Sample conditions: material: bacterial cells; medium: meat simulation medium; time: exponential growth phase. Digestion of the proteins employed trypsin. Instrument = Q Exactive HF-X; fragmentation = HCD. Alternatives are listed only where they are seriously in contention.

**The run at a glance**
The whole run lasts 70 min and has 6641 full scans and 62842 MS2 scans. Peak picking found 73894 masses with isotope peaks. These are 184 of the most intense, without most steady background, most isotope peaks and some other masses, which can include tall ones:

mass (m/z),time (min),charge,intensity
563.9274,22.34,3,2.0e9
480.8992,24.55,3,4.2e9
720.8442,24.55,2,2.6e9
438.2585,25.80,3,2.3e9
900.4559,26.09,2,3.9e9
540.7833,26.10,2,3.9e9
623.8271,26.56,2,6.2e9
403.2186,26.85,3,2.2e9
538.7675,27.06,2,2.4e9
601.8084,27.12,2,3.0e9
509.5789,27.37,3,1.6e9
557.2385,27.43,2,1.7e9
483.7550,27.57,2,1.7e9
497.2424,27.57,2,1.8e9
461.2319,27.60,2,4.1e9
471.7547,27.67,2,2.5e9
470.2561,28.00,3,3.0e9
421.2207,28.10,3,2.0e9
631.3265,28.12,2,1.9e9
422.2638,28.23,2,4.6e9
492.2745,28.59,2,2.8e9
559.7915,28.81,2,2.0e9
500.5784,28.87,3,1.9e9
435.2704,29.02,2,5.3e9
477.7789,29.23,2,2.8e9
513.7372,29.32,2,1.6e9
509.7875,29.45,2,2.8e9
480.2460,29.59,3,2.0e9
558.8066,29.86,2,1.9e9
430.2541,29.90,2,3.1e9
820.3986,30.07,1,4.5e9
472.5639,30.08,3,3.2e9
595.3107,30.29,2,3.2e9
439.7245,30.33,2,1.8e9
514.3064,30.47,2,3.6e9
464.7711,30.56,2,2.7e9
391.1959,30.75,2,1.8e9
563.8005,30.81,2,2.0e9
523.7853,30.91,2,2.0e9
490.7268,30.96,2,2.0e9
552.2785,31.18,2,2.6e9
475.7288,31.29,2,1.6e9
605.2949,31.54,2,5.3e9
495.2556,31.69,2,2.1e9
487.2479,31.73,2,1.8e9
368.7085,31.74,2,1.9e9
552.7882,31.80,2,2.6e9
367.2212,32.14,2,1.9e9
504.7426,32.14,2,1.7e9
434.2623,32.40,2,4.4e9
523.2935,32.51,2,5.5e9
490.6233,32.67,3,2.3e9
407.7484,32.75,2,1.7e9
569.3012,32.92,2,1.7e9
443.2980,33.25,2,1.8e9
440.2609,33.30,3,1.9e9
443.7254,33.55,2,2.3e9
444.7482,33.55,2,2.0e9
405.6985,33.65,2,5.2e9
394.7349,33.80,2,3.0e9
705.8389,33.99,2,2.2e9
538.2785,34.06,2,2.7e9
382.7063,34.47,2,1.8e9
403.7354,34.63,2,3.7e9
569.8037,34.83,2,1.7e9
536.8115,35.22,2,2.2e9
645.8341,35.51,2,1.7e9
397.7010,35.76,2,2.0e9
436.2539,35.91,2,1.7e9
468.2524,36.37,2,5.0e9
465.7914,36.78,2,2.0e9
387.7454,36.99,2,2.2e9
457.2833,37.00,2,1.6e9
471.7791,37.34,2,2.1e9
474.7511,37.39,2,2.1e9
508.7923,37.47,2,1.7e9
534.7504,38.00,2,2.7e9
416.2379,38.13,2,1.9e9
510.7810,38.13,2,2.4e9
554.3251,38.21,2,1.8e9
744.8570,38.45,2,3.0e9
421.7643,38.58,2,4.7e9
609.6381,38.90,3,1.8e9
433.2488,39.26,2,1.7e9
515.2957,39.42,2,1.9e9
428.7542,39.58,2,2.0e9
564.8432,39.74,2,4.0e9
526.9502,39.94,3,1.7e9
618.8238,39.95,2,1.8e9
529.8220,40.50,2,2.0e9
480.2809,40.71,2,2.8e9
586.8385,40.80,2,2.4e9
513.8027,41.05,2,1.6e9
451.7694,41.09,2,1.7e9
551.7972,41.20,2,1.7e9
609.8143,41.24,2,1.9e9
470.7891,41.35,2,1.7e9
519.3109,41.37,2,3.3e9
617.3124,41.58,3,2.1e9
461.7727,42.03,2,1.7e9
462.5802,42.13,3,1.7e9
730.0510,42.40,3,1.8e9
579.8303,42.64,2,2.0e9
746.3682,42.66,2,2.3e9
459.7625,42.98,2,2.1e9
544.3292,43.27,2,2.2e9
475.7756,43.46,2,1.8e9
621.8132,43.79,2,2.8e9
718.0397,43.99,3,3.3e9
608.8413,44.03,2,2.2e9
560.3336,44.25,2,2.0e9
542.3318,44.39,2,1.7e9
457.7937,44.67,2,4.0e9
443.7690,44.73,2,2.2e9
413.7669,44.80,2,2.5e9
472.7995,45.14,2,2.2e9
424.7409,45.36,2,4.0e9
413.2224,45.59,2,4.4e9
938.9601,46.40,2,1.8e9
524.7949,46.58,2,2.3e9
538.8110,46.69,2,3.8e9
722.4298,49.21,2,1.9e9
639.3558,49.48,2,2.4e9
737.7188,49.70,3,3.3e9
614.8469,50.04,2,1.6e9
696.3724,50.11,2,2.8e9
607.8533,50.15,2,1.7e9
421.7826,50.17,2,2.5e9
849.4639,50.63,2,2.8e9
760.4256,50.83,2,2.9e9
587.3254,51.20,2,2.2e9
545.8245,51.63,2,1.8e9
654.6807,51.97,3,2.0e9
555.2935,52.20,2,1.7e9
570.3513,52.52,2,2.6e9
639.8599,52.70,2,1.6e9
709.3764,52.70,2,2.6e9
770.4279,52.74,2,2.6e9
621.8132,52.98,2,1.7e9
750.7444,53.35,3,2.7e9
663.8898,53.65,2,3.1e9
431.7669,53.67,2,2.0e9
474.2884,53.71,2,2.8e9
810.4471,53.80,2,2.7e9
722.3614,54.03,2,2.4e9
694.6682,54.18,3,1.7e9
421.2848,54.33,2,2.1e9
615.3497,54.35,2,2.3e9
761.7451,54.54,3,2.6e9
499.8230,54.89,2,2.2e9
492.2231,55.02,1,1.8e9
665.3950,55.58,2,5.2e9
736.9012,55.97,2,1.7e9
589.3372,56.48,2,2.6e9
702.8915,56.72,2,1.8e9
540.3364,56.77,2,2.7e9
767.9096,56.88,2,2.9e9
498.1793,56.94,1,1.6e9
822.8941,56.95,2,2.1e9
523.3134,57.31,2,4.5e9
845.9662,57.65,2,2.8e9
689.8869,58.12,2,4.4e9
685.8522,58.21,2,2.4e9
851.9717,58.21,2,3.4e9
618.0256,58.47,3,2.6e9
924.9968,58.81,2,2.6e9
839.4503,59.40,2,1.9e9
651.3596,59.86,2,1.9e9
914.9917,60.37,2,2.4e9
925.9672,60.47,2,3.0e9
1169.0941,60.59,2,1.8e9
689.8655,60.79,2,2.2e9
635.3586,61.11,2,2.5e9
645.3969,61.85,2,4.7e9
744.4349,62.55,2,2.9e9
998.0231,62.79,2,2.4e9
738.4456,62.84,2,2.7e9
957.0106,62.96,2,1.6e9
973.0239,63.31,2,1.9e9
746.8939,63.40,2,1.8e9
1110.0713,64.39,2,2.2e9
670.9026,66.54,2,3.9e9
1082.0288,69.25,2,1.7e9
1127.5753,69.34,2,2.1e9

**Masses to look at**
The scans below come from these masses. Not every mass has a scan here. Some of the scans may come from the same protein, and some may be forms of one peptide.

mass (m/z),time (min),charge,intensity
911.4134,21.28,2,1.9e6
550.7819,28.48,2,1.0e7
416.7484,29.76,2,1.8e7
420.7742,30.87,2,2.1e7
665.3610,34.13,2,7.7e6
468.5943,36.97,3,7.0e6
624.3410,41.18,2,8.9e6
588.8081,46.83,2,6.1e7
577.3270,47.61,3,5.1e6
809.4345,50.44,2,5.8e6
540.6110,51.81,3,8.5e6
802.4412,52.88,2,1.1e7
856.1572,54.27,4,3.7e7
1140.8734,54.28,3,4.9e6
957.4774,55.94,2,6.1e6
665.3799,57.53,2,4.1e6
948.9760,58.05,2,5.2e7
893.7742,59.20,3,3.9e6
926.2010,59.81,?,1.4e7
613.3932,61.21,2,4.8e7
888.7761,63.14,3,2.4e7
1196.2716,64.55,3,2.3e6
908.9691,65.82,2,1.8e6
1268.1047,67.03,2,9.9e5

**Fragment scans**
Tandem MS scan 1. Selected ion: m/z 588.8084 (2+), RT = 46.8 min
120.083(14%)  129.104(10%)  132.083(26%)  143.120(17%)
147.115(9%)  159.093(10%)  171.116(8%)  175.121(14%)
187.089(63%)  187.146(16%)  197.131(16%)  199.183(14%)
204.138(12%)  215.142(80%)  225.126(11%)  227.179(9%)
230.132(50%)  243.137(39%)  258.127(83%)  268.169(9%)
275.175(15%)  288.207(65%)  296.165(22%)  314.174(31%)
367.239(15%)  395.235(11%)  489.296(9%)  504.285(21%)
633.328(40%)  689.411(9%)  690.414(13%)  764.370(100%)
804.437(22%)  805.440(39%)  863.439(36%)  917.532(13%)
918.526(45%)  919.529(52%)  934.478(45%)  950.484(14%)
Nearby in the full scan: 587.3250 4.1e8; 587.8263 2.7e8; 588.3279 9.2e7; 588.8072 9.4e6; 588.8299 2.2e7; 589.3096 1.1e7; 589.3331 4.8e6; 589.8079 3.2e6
Candidate: ELAVMETDLR
Confidence in the match: secure
Protein: Toxic anion resistance protein (RAK27_16020, A0AAW9JZT9)
Assigned peaks:
143.120	internal AV-CO
171.116	internal AV
175.121	y1
215.142	a2
225.126	b2-H2O
243.137	b2
288.207	y2
296.165	b3-H2O
314.174	b3
395.235	b4-H2O
504.285	y4
633.328	y5
764.370	y6
863.439	y7
934.478	y8

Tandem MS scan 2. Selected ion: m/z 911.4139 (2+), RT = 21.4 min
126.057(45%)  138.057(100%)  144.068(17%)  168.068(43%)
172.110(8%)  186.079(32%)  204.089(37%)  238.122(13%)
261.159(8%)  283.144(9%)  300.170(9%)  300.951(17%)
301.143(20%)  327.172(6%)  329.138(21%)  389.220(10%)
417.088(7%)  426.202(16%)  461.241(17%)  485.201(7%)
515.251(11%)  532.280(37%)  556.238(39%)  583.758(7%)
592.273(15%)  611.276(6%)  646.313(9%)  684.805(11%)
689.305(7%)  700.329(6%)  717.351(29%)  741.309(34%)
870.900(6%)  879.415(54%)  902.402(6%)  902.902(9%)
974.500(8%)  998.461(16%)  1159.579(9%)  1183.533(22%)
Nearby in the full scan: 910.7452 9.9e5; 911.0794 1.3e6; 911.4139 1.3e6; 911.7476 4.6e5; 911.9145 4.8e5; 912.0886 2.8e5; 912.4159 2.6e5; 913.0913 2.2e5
Candidate: unknown

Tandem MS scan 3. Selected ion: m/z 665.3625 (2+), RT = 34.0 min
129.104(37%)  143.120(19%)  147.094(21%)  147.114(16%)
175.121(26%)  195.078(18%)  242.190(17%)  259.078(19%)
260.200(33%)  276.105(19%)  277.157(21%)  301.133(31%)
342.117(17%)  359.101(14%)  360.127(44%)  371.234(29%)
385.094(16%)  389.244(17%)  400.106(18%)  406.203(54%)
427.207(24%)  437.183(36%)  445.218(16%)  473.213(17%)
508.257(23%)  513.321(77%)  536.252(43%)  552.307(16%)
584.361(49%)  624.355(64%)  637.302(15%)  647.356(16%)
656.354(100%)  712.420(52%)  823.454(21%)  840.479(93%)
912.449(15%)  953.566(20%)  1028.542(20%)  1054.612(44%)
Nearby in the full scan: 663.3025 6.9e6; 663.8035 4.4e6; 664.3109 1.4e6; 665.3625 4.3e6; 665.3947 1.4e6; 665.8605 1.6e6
Candidate: QM[+15.9949]TIQQAPQIR
Confidence in the match: secure
Protein: Toxic anion resistance protein (RAK27_16020, A0AAW9JZT9)
Assigned peaks:
175.121	y1
259.078	b2-NH3
276.105	b2
360.127	b3-NH3
473.213	b4-NH3
513.321	y4
584.361	y5
656.354	precursor-H2O(2+)
712.420	y6
823.454	y7-NH3
840.479	y7
953.566	y8
1054.612	y9

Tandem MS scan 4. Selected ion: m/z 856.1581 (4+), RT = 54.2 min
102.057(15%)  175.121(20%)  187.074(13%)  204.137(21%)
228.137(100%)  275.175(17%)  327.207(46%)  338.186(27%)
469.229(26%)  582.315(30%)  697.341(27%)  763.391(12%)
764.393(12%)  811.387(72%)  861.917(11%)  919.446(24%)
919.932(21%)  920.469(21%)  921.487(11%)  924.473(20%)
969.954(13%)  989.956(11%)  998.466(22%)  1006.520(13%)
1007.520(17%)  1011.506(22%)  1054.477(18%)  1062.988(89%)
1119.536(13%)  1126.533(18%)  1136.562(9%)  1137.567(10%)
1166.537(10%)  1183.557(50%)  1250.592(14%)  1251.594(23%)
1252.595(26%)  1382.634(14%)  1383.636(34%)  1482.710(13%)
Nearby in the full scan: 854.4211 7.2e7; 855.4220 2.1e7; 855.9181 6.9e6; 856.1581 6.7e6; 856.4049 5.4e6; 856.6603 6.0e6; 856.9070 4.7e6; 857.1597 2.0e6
Candidate: LGEFSHSMLNHVQNQDTGEIGDSLNDLMYR as its M+1 isotope
Confidence in the match: probable
Protein: Toxic anion resistance protein (RAK27_16020, A0AAW9JZT9)
Assigned peaks:
102.057	Imm-E
175.121	y1
187.074	internal GE
228.137	internal LN
338.186	y2
469.229	y3
582.315	y4
697.341	y5
811.387	y6
861.917	b15(2+)
924.473	y7
969.954	b17(2+)
989.956	b18-NH3(2+)
998.466	b18(2+)
1011.506	y8
1054.477	b19-NH3(2+)
1062.988	b19(2+)
1119.536	b20(2+)
1126.533	y9
1166.537	y10-NH3
1183.557	y10
1482.710	y13

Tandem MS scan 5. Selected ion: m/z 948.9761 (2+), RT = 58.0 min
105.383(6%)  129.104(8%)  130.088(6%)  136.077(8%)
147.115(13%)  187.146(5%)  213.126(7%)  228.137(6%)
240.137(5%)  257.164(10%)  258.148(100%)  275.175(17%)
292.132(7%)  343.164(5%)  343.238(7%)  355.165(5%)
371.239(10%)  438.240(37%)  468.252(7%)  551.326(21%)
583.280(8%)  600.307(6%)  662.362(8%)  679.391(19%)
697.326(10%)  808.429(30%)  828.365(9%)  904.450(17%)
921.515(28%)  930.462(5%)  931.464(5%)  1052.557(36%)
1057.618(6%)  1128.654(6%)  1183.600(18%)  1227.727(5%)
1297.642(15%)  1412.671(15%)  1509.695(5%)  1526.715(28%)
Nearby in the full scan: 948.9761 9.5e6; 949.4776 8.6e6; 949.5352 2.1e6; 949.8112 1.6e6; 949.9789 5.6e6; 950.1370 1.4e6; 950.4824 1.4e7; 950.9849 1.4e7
Candidate: SGLLNDNMMLEQLYQK
Confidence in the match: secure
Protein: Toxic anion resistance protein (RAK27_16020, A0AAW9JZT9)
Assigned peaks:
129.104	y1-H2O
130.088	y1-NH3
136.077	Imm-Y
147.115	y1
228.137	internal LN
240.137	b3-H2O
257.164	y2-H2O
258.148	b3
275.175	y2
292.132	internal YQ
343.164	internal LND
438.240	y3
468.252	b5-NH3
551.326	y4
583.280	b6-NH3
600.307	b6
662.362	y5-NH3
679.391	y5
697.326	b7-NH3
808.429	y6
828.365	b8-NH3
921.515	y7
1052.557	y8
1183.600	y9
1297.642	y10
1412.671	y11
1509.695	y12-NH3
1526.715	y12

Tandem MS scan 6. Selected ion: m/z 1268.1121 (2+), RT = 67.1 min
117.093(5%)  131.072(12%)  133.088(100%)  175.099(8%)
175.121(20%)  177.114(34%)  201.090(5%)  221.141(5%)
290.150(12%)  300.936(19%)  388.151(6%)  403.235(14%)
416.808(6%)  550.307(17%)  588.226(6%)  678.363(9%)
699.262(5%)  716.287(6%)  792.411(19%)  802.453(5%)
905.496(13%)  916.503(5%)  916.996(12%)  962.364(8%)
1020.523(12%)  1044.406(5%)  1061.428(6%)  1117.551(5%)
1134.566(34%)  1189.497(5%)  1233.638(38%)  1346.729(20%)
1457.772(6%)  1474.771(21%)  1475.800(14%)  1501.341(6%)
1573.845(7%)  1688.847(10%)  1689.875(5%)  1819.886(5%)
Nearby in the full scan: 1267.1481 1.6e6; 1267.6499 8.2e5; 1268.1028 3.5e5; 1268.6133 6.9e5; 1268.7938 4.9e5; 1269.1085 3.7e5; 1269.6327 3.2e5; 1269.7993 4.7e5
Candidate: AEASNDQMDVQIVNDLNQFLDR
Confidence in the match: secure
Protein: Toxic anion resistance protein (RAK27_16020, A0AAW9JZT9)
Assigned peaks:
175.121	y1
201.090	b2
290.150	y2
388.151	internal ASND
403.235	y3
550.307	y4
588.226	b6
678.363	y5
699.262	b7-NH3
716.287	b7
792.411	y6
905.496	y7
962.364	b9
1020.523	y8
1044.406	b10-NH3
1061.428	b10
1117.551	y9-NH3
1134.566	y9
1189.497	b11
1233.638	y10
1346.729	y11
1457.772	y12-NH3
1474.771	y12
1573.845	y13

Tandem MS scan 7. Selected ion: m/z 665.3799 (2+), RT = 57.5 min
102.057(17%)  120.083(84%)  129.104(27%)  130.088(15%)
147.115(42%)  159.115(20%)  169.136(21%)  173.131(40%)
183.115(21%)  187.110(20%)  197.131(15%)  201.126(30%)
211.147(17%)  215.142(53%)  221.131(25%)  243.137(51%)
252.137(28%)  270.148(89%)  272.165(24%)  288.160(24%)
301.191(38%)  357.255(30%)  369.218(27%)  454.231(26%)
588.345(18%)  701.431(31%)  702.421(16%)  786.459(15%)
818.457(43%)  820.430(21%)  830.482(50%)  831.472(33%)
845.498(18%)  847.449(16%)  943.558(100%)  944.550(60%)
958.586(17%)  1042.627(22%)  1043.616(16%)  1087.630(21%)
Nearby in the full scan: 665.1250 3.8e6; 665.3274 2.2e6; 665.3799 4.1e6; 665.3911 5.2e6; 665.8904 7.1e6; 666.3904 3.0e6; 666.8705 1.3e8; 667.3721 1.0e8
Candidate: LEELNLNFPLK
Confidence in the match: probable
Protein: PLP-dependent aminotransferase family protein (RAK27_07035, A0AAW9JXP1)
Assigned peaks:
102.057	Imm-E
120.083	Imm-F
129.104	y1-H2O
130.088	y1-NH3
147.115	y1
215.142	a2
243.137	b2
357.255	y3
845.498	y7
958.586	y8
1087.630	y9
Probable co-eluting peptide: VSTVLELNDLVK (2+, m/z 665.39): b2 187.110, b3 288.160, y5 588.345, y6 701.431, y8 943.558, y9 1042.627

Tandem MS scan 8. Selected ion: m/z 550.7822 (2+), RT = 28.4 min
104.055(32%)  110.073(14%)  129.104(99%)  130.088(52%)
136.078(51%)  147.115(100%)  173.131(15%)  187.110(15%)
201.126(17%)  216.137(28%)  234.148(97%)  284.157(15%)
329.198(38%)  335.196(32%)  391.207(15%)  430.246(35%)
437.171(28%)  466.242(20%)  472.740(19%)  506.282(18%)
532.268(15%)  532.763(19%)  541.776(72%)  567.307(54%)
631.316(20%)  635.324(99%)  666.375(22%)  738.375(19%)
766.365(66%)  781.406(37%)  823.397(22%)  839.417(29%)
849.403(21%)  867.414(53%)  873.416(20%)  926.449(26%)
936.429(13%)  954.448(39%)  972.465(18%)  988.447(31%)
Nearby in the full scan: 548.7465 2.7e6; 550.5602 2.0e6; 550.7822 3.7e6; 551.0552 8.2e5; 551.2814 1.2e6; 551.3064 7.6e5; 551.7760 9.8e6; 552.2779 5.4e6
Candidate: RSVYEMTSK
Confidence in the match: secure
Protein: Toxic anion resistance protein (RAK27_16020, A0AAW9JZT9)
Assigned peaks:
104.055	Imm-M
129.104	y1-H2O
130.088	y1-NH3
136.078	Imm-Y
147.115	y1
187.110	internal SV
216.137	y2-H2O
234.148	y2
335.196	y3
466.242	y4
506.282	b4
541.776	precursor-H2O(2+)
635.324	b5
738.375	a6
766.365	b6
839.417	a7
849.403	b7-H2O
867.414	b7
926.449	y8-H2O
936.429	b8-H2O
954.448	b8
Probable co-eluting peptide: TGYDVHTPGR (2+, m/z 551.78): y3 329.198, y4 430.246, b4 437.171, y5 567.307, y6 666.375, y7 781.406

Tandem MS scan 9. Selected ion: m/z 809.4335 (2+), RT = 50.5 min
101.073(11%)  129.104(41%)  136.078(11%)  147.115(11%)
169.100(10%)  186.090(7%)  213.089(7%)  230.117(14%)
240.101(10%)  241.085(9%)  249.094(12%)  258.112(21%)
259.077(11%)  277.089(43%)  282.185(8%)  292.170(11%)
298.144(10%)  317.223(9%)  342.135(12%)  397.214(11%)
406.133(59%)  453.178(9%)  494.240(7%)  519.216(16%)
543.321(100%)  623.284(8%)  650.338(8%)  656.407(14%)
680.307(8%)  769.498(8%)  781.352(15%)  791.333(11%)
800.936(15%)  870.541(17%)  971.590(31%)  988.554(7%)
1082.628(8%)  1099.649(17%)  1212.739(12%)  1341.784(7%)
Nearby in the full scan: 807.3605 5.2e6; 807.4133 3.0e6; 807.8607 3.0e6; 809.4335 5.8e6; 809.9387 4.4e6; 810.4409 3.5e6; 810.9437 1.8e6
Candidate: M[+15.9949]EELQTTLIPEAVK
Confidence in the match: secure
Protein: Toxic anion resistance protein (RAK27_16020, A0AAW9JZT9)
Assigned peaks:
101.073	Imm-Q
129.104	y1-H2O
147.115	y1
213.089	b2-CH4SO
230.117	internal QT
249.094	a2
259.077	b2-H2O
277.089	b2
298.144	internal PEA
317.223	y3
342.135	b3-CH4SO
397.214	internal PEAV
406.133	b3
519.216	b4
543.321	y5
656.407	y6
769.498	y7
870.541	y8
971.590	y9
1082.628	y10-NH3
1099.649	y10
1212.739	y11
1341.784	y12

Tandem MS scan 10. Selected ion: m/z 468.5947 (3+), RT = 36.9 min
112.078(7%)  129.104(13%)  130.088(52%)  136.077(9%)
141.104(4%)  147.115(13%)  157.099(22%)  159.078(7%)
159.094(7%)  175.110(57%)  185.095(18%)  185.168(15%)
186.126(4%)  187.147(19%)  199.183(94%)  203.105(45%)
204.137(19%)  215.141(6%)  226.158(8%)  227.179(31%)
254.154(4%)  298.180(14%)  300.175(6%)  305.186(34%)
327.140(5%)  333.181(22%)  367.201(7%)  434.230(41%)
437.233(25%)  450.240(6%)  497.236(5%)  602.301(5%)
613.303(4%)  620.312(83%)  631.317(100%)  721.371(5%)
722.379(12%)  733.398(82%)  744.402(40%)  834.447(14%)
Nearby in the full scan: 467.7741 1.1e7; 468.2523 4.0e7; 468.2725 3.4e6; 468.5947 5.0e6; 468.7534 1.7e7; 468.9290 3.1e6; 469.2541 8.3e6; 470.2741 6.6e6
Candidate: LLALTTDDNSGKR
Confidence in the match: uncertain
Protein: Toxic anion resistance protein (RAK27_16020, A0AAW9JZT9), if the peptide is right
Assigned peaks:
199.183	a2
227.179	b2
497.236	y9(2+)

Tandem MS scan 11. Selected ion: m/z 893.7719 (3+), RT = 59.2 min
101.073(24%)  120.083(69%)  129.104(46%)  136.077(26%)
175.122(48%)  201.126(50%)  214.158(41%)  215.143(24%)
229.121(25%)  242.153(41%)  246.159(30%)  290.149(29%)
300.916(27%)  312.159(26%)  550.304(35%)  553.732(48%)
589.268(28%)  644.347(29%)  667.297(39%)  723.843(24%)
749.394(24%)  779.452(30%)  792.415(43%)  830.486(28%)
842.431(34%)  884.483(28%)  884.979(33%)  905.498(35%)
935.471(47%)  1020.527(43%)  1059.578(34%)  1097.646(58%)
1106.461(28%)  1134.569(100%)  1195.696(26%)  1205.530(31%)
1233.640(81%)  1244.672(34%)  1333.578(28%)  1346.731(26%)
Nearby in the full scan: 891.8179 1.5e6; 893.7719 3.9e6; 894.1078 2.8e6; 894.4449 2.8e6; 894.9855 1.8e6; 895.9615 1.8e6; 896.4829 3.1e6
Compared with scan 6, the neutral mass is about 144.08 Da heavier. Shared peaks include that scan's y2, y4, y6, y7, y8, y9, y10 and y11. Moved by the same mass: scan 6's b9 to 1106.461 (b10 here), b10 to 1205.530 (b11 here), b11 to 1333.578 (b12 here).
Candidate: KAEASNDQM[+15.9949]DVQIVNDLNQFLDR
Confidence in the match: secure
Protein: Toxic anion resistance protein (RAK27_16020, A0AAW9JZT9)
Assigned peaks:
101.073	Imm-Q
120.083	Imm-F
175.122	y1
201.126	internal DL-CO
214.158	internal QI-CO
229.121	internal DL
242.153	internal QI
290.149	y2
312.159	b3-NH3
550.304	y4
553.732	b10(2+)
667.297	b12(2+)
723.843	b13(2+)
792.415	y6
905.498	y7
1020.527	y8
1106.461	b10
1134.569	y9
1205.530	b11
1233.640	y10
1333.578	b12
1346.731	y11

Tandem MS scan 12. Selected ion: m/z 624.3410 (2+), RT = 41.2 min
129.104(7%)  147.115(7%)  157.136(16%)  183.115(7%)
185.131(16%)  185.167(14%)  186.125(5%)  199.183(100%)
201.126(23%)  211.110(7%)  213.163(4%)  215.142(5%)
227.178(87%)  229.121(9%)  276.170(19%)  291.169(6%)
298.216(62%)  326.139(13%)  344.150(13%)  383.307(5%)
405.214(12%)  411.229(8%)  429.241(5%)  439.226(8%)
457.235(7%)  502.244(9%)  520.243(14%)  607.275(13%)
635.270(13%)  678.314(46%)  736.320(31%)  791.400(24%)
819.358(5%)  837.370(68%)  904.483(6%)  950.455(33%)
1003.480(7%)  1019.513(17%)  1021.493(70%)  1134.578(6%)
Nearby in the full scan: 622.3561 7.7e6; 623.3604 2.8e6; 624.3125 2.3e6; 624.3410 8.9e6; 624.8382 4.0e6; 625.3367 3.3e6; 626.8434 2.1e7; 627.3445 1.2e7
Candidate: LLALTTDDNSGK
Confidence in the match: probable
Protein: Toxic anion resistance protein (RAK27_16020, A0AAW9JZT9)
Assigned peaks:
129.104	y1-H2O
147.115	y1
157.136	internal LA-CO
185.131	internal LA
186.125	y2-H2O
199.183	a2
215.142	internal LT
227.178	b2
291.169	y3
298.216	b3
405.214	y4
502.244	y10-H2O(2+)
520.243	y5
635.270	y6
736.320	y7
819.358	y8-H2O
837.370	y8
950.455	y9
1003.480	y10-H2O
1021.493	y10
1134.578	y11

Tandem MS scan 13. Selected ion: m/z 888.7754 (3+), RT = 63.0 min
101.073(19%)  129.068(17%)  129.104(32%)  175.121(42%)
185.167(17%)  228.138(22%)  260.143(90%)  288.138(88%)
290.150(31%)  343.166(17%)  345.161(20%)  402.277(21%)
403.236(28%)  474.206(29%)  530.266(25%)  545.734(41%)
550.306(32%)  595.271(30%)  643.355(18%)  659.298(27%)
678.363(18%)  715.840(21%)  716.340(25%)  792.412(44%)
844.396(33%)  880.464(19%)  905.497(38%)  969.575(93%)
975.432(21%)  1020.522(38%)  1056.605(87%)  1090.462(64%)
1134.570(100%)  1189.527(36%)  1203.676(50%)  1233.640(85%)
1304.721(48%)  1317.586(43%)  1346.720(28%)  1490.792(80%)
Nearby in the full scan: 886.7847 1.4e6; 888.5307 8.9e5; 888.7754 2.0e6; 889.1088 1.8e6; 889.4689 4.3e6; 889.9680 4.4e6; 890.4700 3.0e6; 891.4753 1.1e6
Candidate: KAEASNDQMDVQIVNDLNQFLDR as its M+1 isotope
Confidence in the match: secure
Protein: Toxic anion resistance protein (RAK27_16020, A0AAW9JZT9)
Assigned peaks:
101.073	Imm-Q
175.121	y1
228.138	internal VQ
290.150	y2
343.166	internal DVQ
403.236	y3
474.206	internal QMDV
545.734	b10(2+)
550.306	y4
595.271	b11(2+)
659.298	b12(2+)
678.363	y5
715.840	b13(2+)
716.340	b13(2+) M+1
792.412	y6
844.396	b8
905.497	y7
975.432	b9
1020.522	y8
1090.462	b10
1134.570	y9
1189.527	b11
1233.640	y10
1317.586	b12
1346.720	y11

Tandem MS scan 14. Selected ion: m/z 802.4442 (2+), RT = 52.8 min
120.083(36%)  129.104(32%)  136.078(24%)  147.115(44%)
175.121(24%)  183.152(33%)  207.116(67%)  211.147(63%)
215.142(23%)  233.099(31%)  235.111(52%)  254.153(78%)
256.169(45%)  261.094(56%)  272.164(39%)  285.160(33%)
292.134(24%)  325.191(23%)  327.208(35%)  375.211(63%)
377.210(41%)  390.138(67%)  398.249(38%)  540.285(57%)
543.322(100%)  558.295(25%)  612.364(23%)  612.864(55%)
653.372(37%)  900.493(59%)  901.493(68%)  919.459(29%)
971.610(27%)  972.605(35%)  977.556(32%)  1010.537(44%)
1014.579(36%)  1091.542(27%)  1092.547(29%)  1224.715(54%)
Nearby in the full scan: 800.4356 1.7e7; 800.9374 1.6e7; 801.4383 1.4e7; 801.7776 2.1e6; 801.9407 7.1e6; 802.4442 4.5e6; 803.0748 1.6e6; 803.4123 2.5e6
Candidate: MEELQTTLIPEAVK as its M+2 isotope
Confidence in the match: outside chance
Protein: Toxic anion resistance protein (RAK27_16020, A0AAW9JZT9), if the peptide is right
Assigned peaks:
147.115	y1
233.099	a2
261.094	b2
390.138	b3
543.322	y5

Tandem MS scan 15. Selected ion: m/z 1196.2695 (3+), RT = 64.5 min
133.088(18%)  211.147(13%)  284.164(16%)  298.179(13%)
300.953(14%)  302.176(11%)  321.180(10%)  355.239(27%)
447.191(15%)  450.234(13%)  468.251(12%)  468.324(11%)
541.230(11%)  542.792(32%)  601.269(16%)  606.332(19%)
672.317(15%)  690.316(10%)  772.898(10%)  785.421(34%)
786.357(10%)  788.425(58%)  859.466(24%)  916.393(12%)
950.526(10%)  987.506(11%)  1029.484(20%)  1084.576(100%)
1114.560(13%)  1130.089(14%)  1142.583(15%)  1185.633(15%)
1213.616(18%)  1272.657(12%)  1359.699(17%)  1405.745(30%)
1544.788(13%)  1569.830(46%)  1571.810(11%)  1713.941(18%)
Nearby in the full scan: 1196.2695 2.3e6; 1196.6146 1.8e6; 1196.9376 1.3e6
Candidate: EVNSELEDLLANPFSDATAPLSSTPQAPLQESSK as its M+1 isotope
Confidence in the match: probable
Lower-ranked matches: EVNSELEDLLAN[+0.9840]PFSDATAPLSSTPQAPLQESSK, outside chance
The extra dalton could be deamidation or an isotope peak.
Protein: Toxic anion resistance protein (RAK27_16020, A0AAW9JZT9)
Assigned peaks (top candidate):
211.147	internal PL
298.179	internal PLS
321.180	y3
447.191	internal PFSD
468.251	internal PLQE
541.230	b5-H2O
542.792	y10(2+)
672.317	b6
785.421	y15(2+)
788.425	y7
859.466	y8
916.393	b8
987.506	y9
1029.484	b9
1084.576	y10
1130.089	y22(2+)
1142.583	b10
1185.633	y11
1213.616	b11
1272.657	y12
1359.699	y13
1569.830	y15

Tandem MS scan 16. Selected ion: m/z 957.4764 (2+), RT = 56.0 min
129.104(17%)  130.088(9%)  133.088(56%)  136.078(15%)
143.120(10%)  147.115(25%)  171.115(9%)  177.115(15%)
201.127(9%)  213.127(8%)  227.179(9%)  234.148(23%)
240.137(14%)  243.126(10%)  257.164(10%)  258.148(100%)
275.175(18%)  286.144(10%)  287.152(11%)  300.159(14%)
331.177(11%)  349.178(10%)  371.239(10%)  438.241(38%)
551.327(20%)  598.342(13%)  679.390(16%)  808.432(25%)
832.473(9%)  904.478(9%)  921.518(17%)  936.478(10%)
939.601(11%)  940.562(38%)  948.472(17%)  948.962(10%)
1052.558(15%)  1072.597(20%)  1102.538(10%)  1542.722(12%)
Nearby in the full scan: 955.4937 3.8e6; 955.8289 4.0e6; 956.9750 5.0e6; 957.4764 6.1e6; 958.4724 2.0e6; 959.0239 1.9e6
Candidate: SGLLNDNM[+15.9949]MLEQLYQK as its M+1 isotope
Confidence in the match: secure
Protein: Toxic anion resistance protein (RAK27_16020, A0AAW9JZT9)
Assigned peaks:
129.104	y1-H2O
130.088	y1-NH3
136.078	Imm-Y
143.120	internal GL-CO
147.115	y1
171.115	internal GL
227.179	internal LL
240.137	b3-H2O
257.164	y2-H2O
258.148	b3
275.175	y2
438.241	y3
551.327	y4
679.390	y5
808.432	y6
921.518	y7
1052.558	y8
1542.722	y12

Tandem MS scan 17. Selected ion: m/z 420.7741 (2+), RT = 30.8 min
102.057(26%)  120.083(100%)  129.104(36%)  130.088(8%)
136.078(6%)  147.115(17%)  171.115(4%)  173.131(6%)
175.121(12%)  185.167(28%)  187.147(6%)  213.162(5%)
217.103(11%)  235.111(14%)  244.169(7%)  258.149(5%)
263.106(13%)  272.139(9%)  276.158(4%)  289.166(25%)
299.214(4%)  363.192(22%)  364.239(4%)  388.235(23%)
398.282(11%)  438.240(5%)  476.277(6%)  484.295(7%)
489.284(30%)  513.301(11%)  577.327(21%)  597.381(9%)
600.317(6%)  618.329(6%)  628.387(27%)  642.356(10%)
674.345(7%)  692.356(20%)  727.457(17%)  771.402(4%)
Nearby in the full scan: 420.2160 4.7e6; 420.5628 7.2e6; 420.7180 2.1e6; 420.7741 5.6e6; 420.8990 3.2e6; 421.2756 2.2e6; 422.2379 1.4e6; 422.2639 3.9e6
Candidate: LVDRLPK
Confidence in the match: secure
Protein: Toxic anion resistance protein (RAK27_16020, A0AAW9JZT9)
Assigned peaks:
129.104	y1-H2O
130.088	y1-NH3
147.115	y1
185.167	a2
213.162	b2
244.169	y2
484.295	b4
597.381	b5
628.387	y5
727.457	y6
Probable co-eluting peptide: FDTISEK (2+, m/z 420.22): b2 263.106, y2 276.158, y3 363.192, y4 476.277, y5 577.327, y6 692.356

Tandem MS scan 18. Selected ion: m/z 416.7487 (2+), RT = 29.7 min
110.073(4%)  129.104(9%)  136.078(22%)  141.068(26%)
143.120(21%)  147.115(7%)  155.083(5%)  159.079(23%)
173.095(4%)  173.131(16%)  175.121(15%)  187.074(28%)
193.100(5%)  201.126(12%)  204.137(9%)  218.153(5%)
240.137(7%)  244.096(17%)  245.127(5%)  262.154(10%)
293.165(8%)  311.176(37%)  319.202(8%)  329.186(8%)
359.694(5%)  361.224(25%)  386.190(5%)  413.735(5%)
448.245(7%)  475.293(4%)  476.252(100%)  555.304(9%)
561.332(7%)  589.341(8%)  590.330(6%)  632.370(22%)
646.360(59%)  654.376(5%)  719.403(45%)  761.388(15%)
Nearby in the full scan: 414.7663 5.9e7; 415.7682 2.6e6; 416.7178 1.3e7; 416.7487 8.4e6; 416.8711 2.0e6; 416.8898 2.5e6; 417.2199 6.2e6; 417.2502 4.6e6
Candidate: ISAIETAK
Confidence in the match: secure
Protein: Toxic anion resistance protein (RAK27_16020, A0AAW9JZT9)
Assigned peaks:
129.104	y1-H2O
147.115	y1
173.131	a2
201.126	b2
218.153	y2
319.202	y3
448.245	y4
561.332	y5
632.370	y6
719.403	y7

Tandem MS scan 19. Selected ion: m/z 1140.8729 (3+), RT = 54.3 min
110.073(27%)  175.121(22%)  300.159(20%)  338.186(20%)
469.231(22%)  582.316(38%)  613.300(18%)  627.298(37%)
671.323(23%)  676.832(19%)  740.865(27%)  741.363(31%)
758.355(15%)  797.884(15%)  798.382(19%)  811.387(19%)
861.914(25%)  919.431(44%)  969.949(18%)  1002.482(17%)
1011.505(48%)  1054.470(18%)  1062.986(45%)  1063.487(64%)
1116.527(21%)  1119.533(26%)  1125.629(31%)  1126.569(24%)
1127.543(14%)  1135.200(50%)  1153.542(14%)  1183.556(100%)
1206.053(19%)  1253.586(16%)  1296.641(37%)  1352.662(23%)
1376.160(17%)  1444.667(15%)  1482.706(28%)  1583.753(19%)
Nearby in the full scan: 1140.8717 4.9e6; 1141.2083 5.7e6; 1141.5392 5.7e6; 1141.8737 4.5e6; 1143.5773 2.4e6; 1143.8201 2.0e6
Candidate: LGEFSHSMLNHVQNQDTGEIGDSLNDLMYR
Confidence in the match: secure
Protein: Toxic anion resistance protein (RAK27_16020, A0AAW9JZT9)
Assigned peaks:
110.073	Imm-H
175.121	y1
300.159	b3
338.186	y2
469.231	y3
582.316	y4
627.298	b11(2+)
671.323	b6
676.832	b12(2+)
740.865	b13(2+)
741.363	b13(2+) M+1
758.355	b7
797.884	b14(2+)
798.382	b14(2+) M+1
811.387	y6
861.914	b15(2+)
919.431	b16(2+)
969.949	b17(2+)
1002.482	b9
1011.505	y8
1054.470	b19-NH3(2+)
1062.986	b19(2+)
1063.487	b19(2+) M+1
1116.527	b10
1119.533	b20(2+)
1135.200	precursor-NH3(3+)
1183.556	y10
1253.586	b11
1296.641	y11
1352.662	b12
1482.706	y13
1583.753	y14

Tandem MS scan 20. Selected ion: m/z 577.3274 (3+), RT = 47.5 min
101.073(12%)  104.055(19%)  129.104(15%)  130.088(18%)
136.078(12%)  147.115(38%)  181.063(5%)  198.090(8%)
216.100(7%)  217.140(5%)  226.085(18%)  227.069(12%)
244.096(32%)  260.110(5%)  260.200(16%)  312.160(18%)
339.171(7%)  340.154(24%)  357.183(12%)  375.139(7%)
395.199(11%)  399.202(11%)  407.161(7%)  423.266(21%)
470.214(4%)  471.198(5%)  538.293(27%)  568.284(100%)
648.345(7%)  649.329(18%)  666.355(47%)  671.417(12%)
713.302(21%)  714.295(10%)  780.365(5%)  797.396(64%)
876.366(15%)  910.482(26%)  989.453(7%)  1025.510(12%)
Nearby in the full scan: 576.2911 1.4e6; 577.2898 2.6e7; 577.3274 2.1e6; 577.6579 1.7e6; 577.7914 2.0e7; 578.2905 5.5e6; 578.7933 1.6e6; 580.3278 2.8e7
Candidate: MEELQTTLIPEAVKK
Confidence in the match: uncertain
Protein: Toxic anion resistance protein (RAK27_16020, A0AAW9JZT9), if the peptide is right
Assigned peaks:
104.055	Imm-M
130.088	y1-NH3
147.115	y1
671.417	y6

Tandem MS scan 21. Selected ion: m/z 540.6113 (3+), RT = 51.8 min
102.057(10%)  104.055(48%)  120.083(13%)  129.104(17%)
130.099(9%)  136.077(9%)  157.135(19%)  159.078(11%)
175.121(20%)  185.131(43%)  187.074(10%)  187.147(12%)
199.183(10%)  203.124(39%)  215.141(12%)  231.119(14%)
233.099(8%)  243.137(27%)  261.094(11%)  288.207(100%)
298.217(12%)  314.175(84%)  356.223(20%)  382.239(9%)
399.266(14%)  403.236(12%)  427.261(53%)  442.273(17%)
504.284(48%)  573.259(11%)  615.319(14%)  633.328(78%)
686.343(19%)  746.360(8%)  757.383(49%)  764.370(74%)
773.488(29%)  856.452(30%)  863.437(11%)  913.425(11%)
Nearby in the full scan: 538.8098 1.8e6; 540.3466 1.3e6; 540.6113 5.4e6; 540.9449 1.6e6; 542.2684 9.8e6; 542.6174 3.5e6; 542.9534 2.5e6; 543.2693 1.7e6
Relative to scan 1, this peptide measures about 443.21 Da heavier. Shared peaks include that scan's y1, y2, y4, y5, y6 and y7. Shifted by that mass: scan 1's b2 to 686.343 (b6 here), b3 to 757.383 (b7 here).
Candidate: DAEKELAVMETDLR
Confidence in the match: secure
Protein: Toxic anion resistance protein (RAK27_16020, A0AAW9JZT9)
Assigned peaks:
102.057	Imm-E
104.055	Imm-M
157.135	internal LA-CO
159.078	a2
175.121	y1
185.131	internal LA
187.074	b2
203.124	internal VM-CO
215.141	internal EL-CO
231.119	internal VM
233.099	internal ME-CO
243.137	internal EL
261.094	internal ME
288.207	y2
314.175	internal ELA
403.236	y3
442.273	internal KELA
504.284	y4
573.259	b5
615.319	y5-H2O
633.328	y5
686.343	b6
746.360	y6-H2O
757.383	b7
764.370	y6
856.452	b8
863.437	y7

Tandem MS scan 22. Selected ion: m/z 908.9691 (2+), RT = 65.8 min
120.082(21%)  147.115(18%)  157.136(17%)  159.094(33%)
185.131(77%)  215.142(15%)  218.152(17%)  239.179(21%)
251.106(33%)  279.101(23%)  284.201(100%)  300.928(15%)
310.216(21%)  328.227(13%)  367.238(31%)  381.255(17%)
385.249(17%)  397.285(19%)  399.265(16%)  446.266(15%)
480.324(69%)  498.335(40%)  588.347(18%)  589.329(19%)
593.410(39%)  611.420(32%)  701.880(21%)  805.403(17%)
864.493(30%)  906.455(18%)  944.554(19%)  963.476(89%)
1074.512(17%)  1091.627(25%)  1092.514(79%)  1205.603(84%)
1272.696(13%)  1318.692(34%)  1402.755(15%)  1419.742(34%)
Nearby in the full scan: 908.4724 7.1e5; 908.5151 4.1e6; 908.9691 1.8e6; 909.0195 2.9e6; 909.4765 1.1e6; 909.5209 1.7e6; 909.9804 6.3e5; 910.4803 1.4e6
Candidate: DYFDALNIYIAAGELK as its M+1 isotope
Confidence in the match: favoured
Lower-ranked matches: DYFDALN[+0.9840]IYIAAGELK, outside chance
The extra dalton could be deamidation or an isotope peak.
Protein: Toxic anion resistance protein (RAK27_16020, A0AAW9JZT9), if the peptide is right
Assigned peaks (top candidate):
120.082	Imm-F
147.115	y1
251.106	a2
279.101	b2
446.266	y4
588.347	y6
864.493	y8
1091.627	y10

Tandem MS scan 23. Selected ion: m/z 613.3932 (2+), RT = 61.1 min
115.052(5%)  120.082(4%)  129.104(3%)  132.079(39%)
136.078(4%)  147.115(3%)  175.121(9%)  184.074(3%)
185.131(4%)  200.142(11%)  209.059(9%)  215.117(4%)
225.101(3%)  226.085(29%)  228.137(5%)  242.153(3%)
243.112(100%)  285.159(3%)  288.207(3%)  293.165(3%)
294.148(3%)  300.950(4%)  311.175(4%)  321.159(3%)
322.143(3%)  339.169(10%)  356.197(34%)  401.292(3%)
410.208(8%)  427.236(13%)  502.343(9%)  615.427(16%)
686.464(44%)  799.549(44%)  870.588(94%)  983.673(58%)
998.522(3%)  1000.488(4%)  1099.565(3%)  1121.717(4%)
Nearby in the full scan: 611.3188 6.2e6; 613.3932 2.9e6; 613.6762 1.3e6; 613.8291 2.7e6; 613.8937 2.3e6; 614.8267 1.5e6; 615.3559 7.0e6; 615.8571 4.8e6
Candidate: NQIAIALTLLR
Confidence in the match: secure
Protein: Toxic anion resistance protein (RAK27_16020, A0AAW9JZT9)
Assigned peaks:
175.121	y1
185.131	internal IA
215.117	a2
225.101	b2-H2O
226.085	b2-NH3
242.153	internal QI
243.112	b2
288.207	y2
339.169	b3-NH3
356.197	b3
401.292	y3
410.208	b4-NH3
427.236	b4
502.343	y4
615.427	y5
686.464	y6
799.549	y7
870.588	y8
983.673	y9

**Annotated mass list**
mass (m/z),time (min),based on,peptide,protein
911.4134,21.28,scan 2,not assigned,-
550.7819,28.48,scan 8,RSVYEMTSK,Toxic anion resistance protein (A0AAW9JZT9)
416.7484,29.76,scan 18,ISAIETAK,Toxic anion resistance protein (A0AAW9JZT9)
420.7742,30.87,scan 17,LVDRLPK,Toxic anion resistance protein (A0AAW9JZT9)
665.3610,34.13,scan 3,QM[+15.9949]TIQQAPQIR,Toxic anion resistance protein (A0AAW9JZT9)
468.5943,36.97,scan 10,LLALTTDDNSGKR (uncertain),"Toxic anion resistance protein (A0AAW9JZT9), if the peptide is right"
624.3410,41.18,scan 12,LLALTTDDNSGK,Toxic anion resistance protein (A0AAW9JZT9)
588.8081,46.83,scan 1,ELAVMETDLR,Toxic anion resistance protein (A0AAW9JZT9)
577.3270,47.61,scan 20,MEELQTTLIPEAVKK (uncertain),"Toxic anion resistance protein (A0AAW9JZT9), if the peptide is right"
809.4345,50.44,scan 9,M[+15.9949]EELQTTLIPEAVK,Toxic anion resistance protein (A0AAW9JZT9)
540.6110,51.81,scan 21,DAEKELAVMETDLR,Toxic anion resistance protein (A0AAW9JZT9)
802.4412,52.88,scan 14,MEELQTTLIPEAVK as its M+2 isotope (only a guess),"Toxic anion resistance protein (A0AAW9JZT9), if the peptide is right"
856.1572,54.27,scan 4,LGEFSHSMLNHVQNQDTGEIGDSLNDLMYR as its M+1 isotope,Toxic anion resistance protein (A0AAW9JZT9)
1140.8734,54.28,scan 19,LGEFSHSMLNHVQNQDTGEIGDSLNDLMYR,Toxic anion resistance protein (A0AAW9JZT9)
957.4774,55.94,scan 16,SGLLNDNM[+15.9949]MLEQLYQK as its M+1 isotope,Toxic anion resistance protein (A0AAW9JZT9)
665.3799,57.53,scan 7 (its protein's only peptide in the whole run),LEELNLNFPLK,PLP-dependent aminotransferase family protein (A0AAW9JXP1) (rests on one peptide)
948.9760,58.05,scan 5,SGLLNDNMMLEQLYQK,Toxic anion resistance protein (A0AAW9JZT9)
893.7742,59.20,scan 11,KAEASNDQM[+15.9949]DVQIVNDLNQFLDR,Toxic anion resistance protein (A0AAW9JZT9)
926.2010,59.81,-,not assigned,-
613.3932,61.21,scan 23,NQIAIALTLLR,Toxic anion resistance protein (A0AAW9JZT9)
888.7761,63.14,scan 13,KAEASNDQMDVQIVNDLNQFLDR as its M+1 isotope,Toxic anion resistance protein (A0AAW9JZT9)
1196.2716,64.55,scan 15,EVNSELEDLLANPFSDATAPLSSTPQAPLQESSK as its M+1 isotope,Toxic anion resistance protein (A0AAW9JZT9)
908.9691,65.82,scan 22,DYFDALNIYIAAGELK as its M+1 isotope (uncertain),"Toxic anion resistance protein (A0AAW9JZT9), if the peptide is right"
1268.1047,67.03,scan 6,AEASNDQMDVQIVNDLNQFLDR,Toxic anion resistance protein (A0AAW9JZT9)

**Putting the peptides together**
- Scans 1, 3, 4, 5, 6, 8, 9, 11, 12, 13, 15, 16, 17, 18, 19, 21 and 23: 14 peptides of Toxic anion resistance protein (RAK27_16020, A0AAW9JZT9). These scans cover residues 15-48, 55-61, 93-122, 148-156, 176-191, 210-246, 259-269, 295-305, 333-340, 379-392 and 395-406 of its 408 residues. Scans 10, 14, 20 and 22 may belong here too.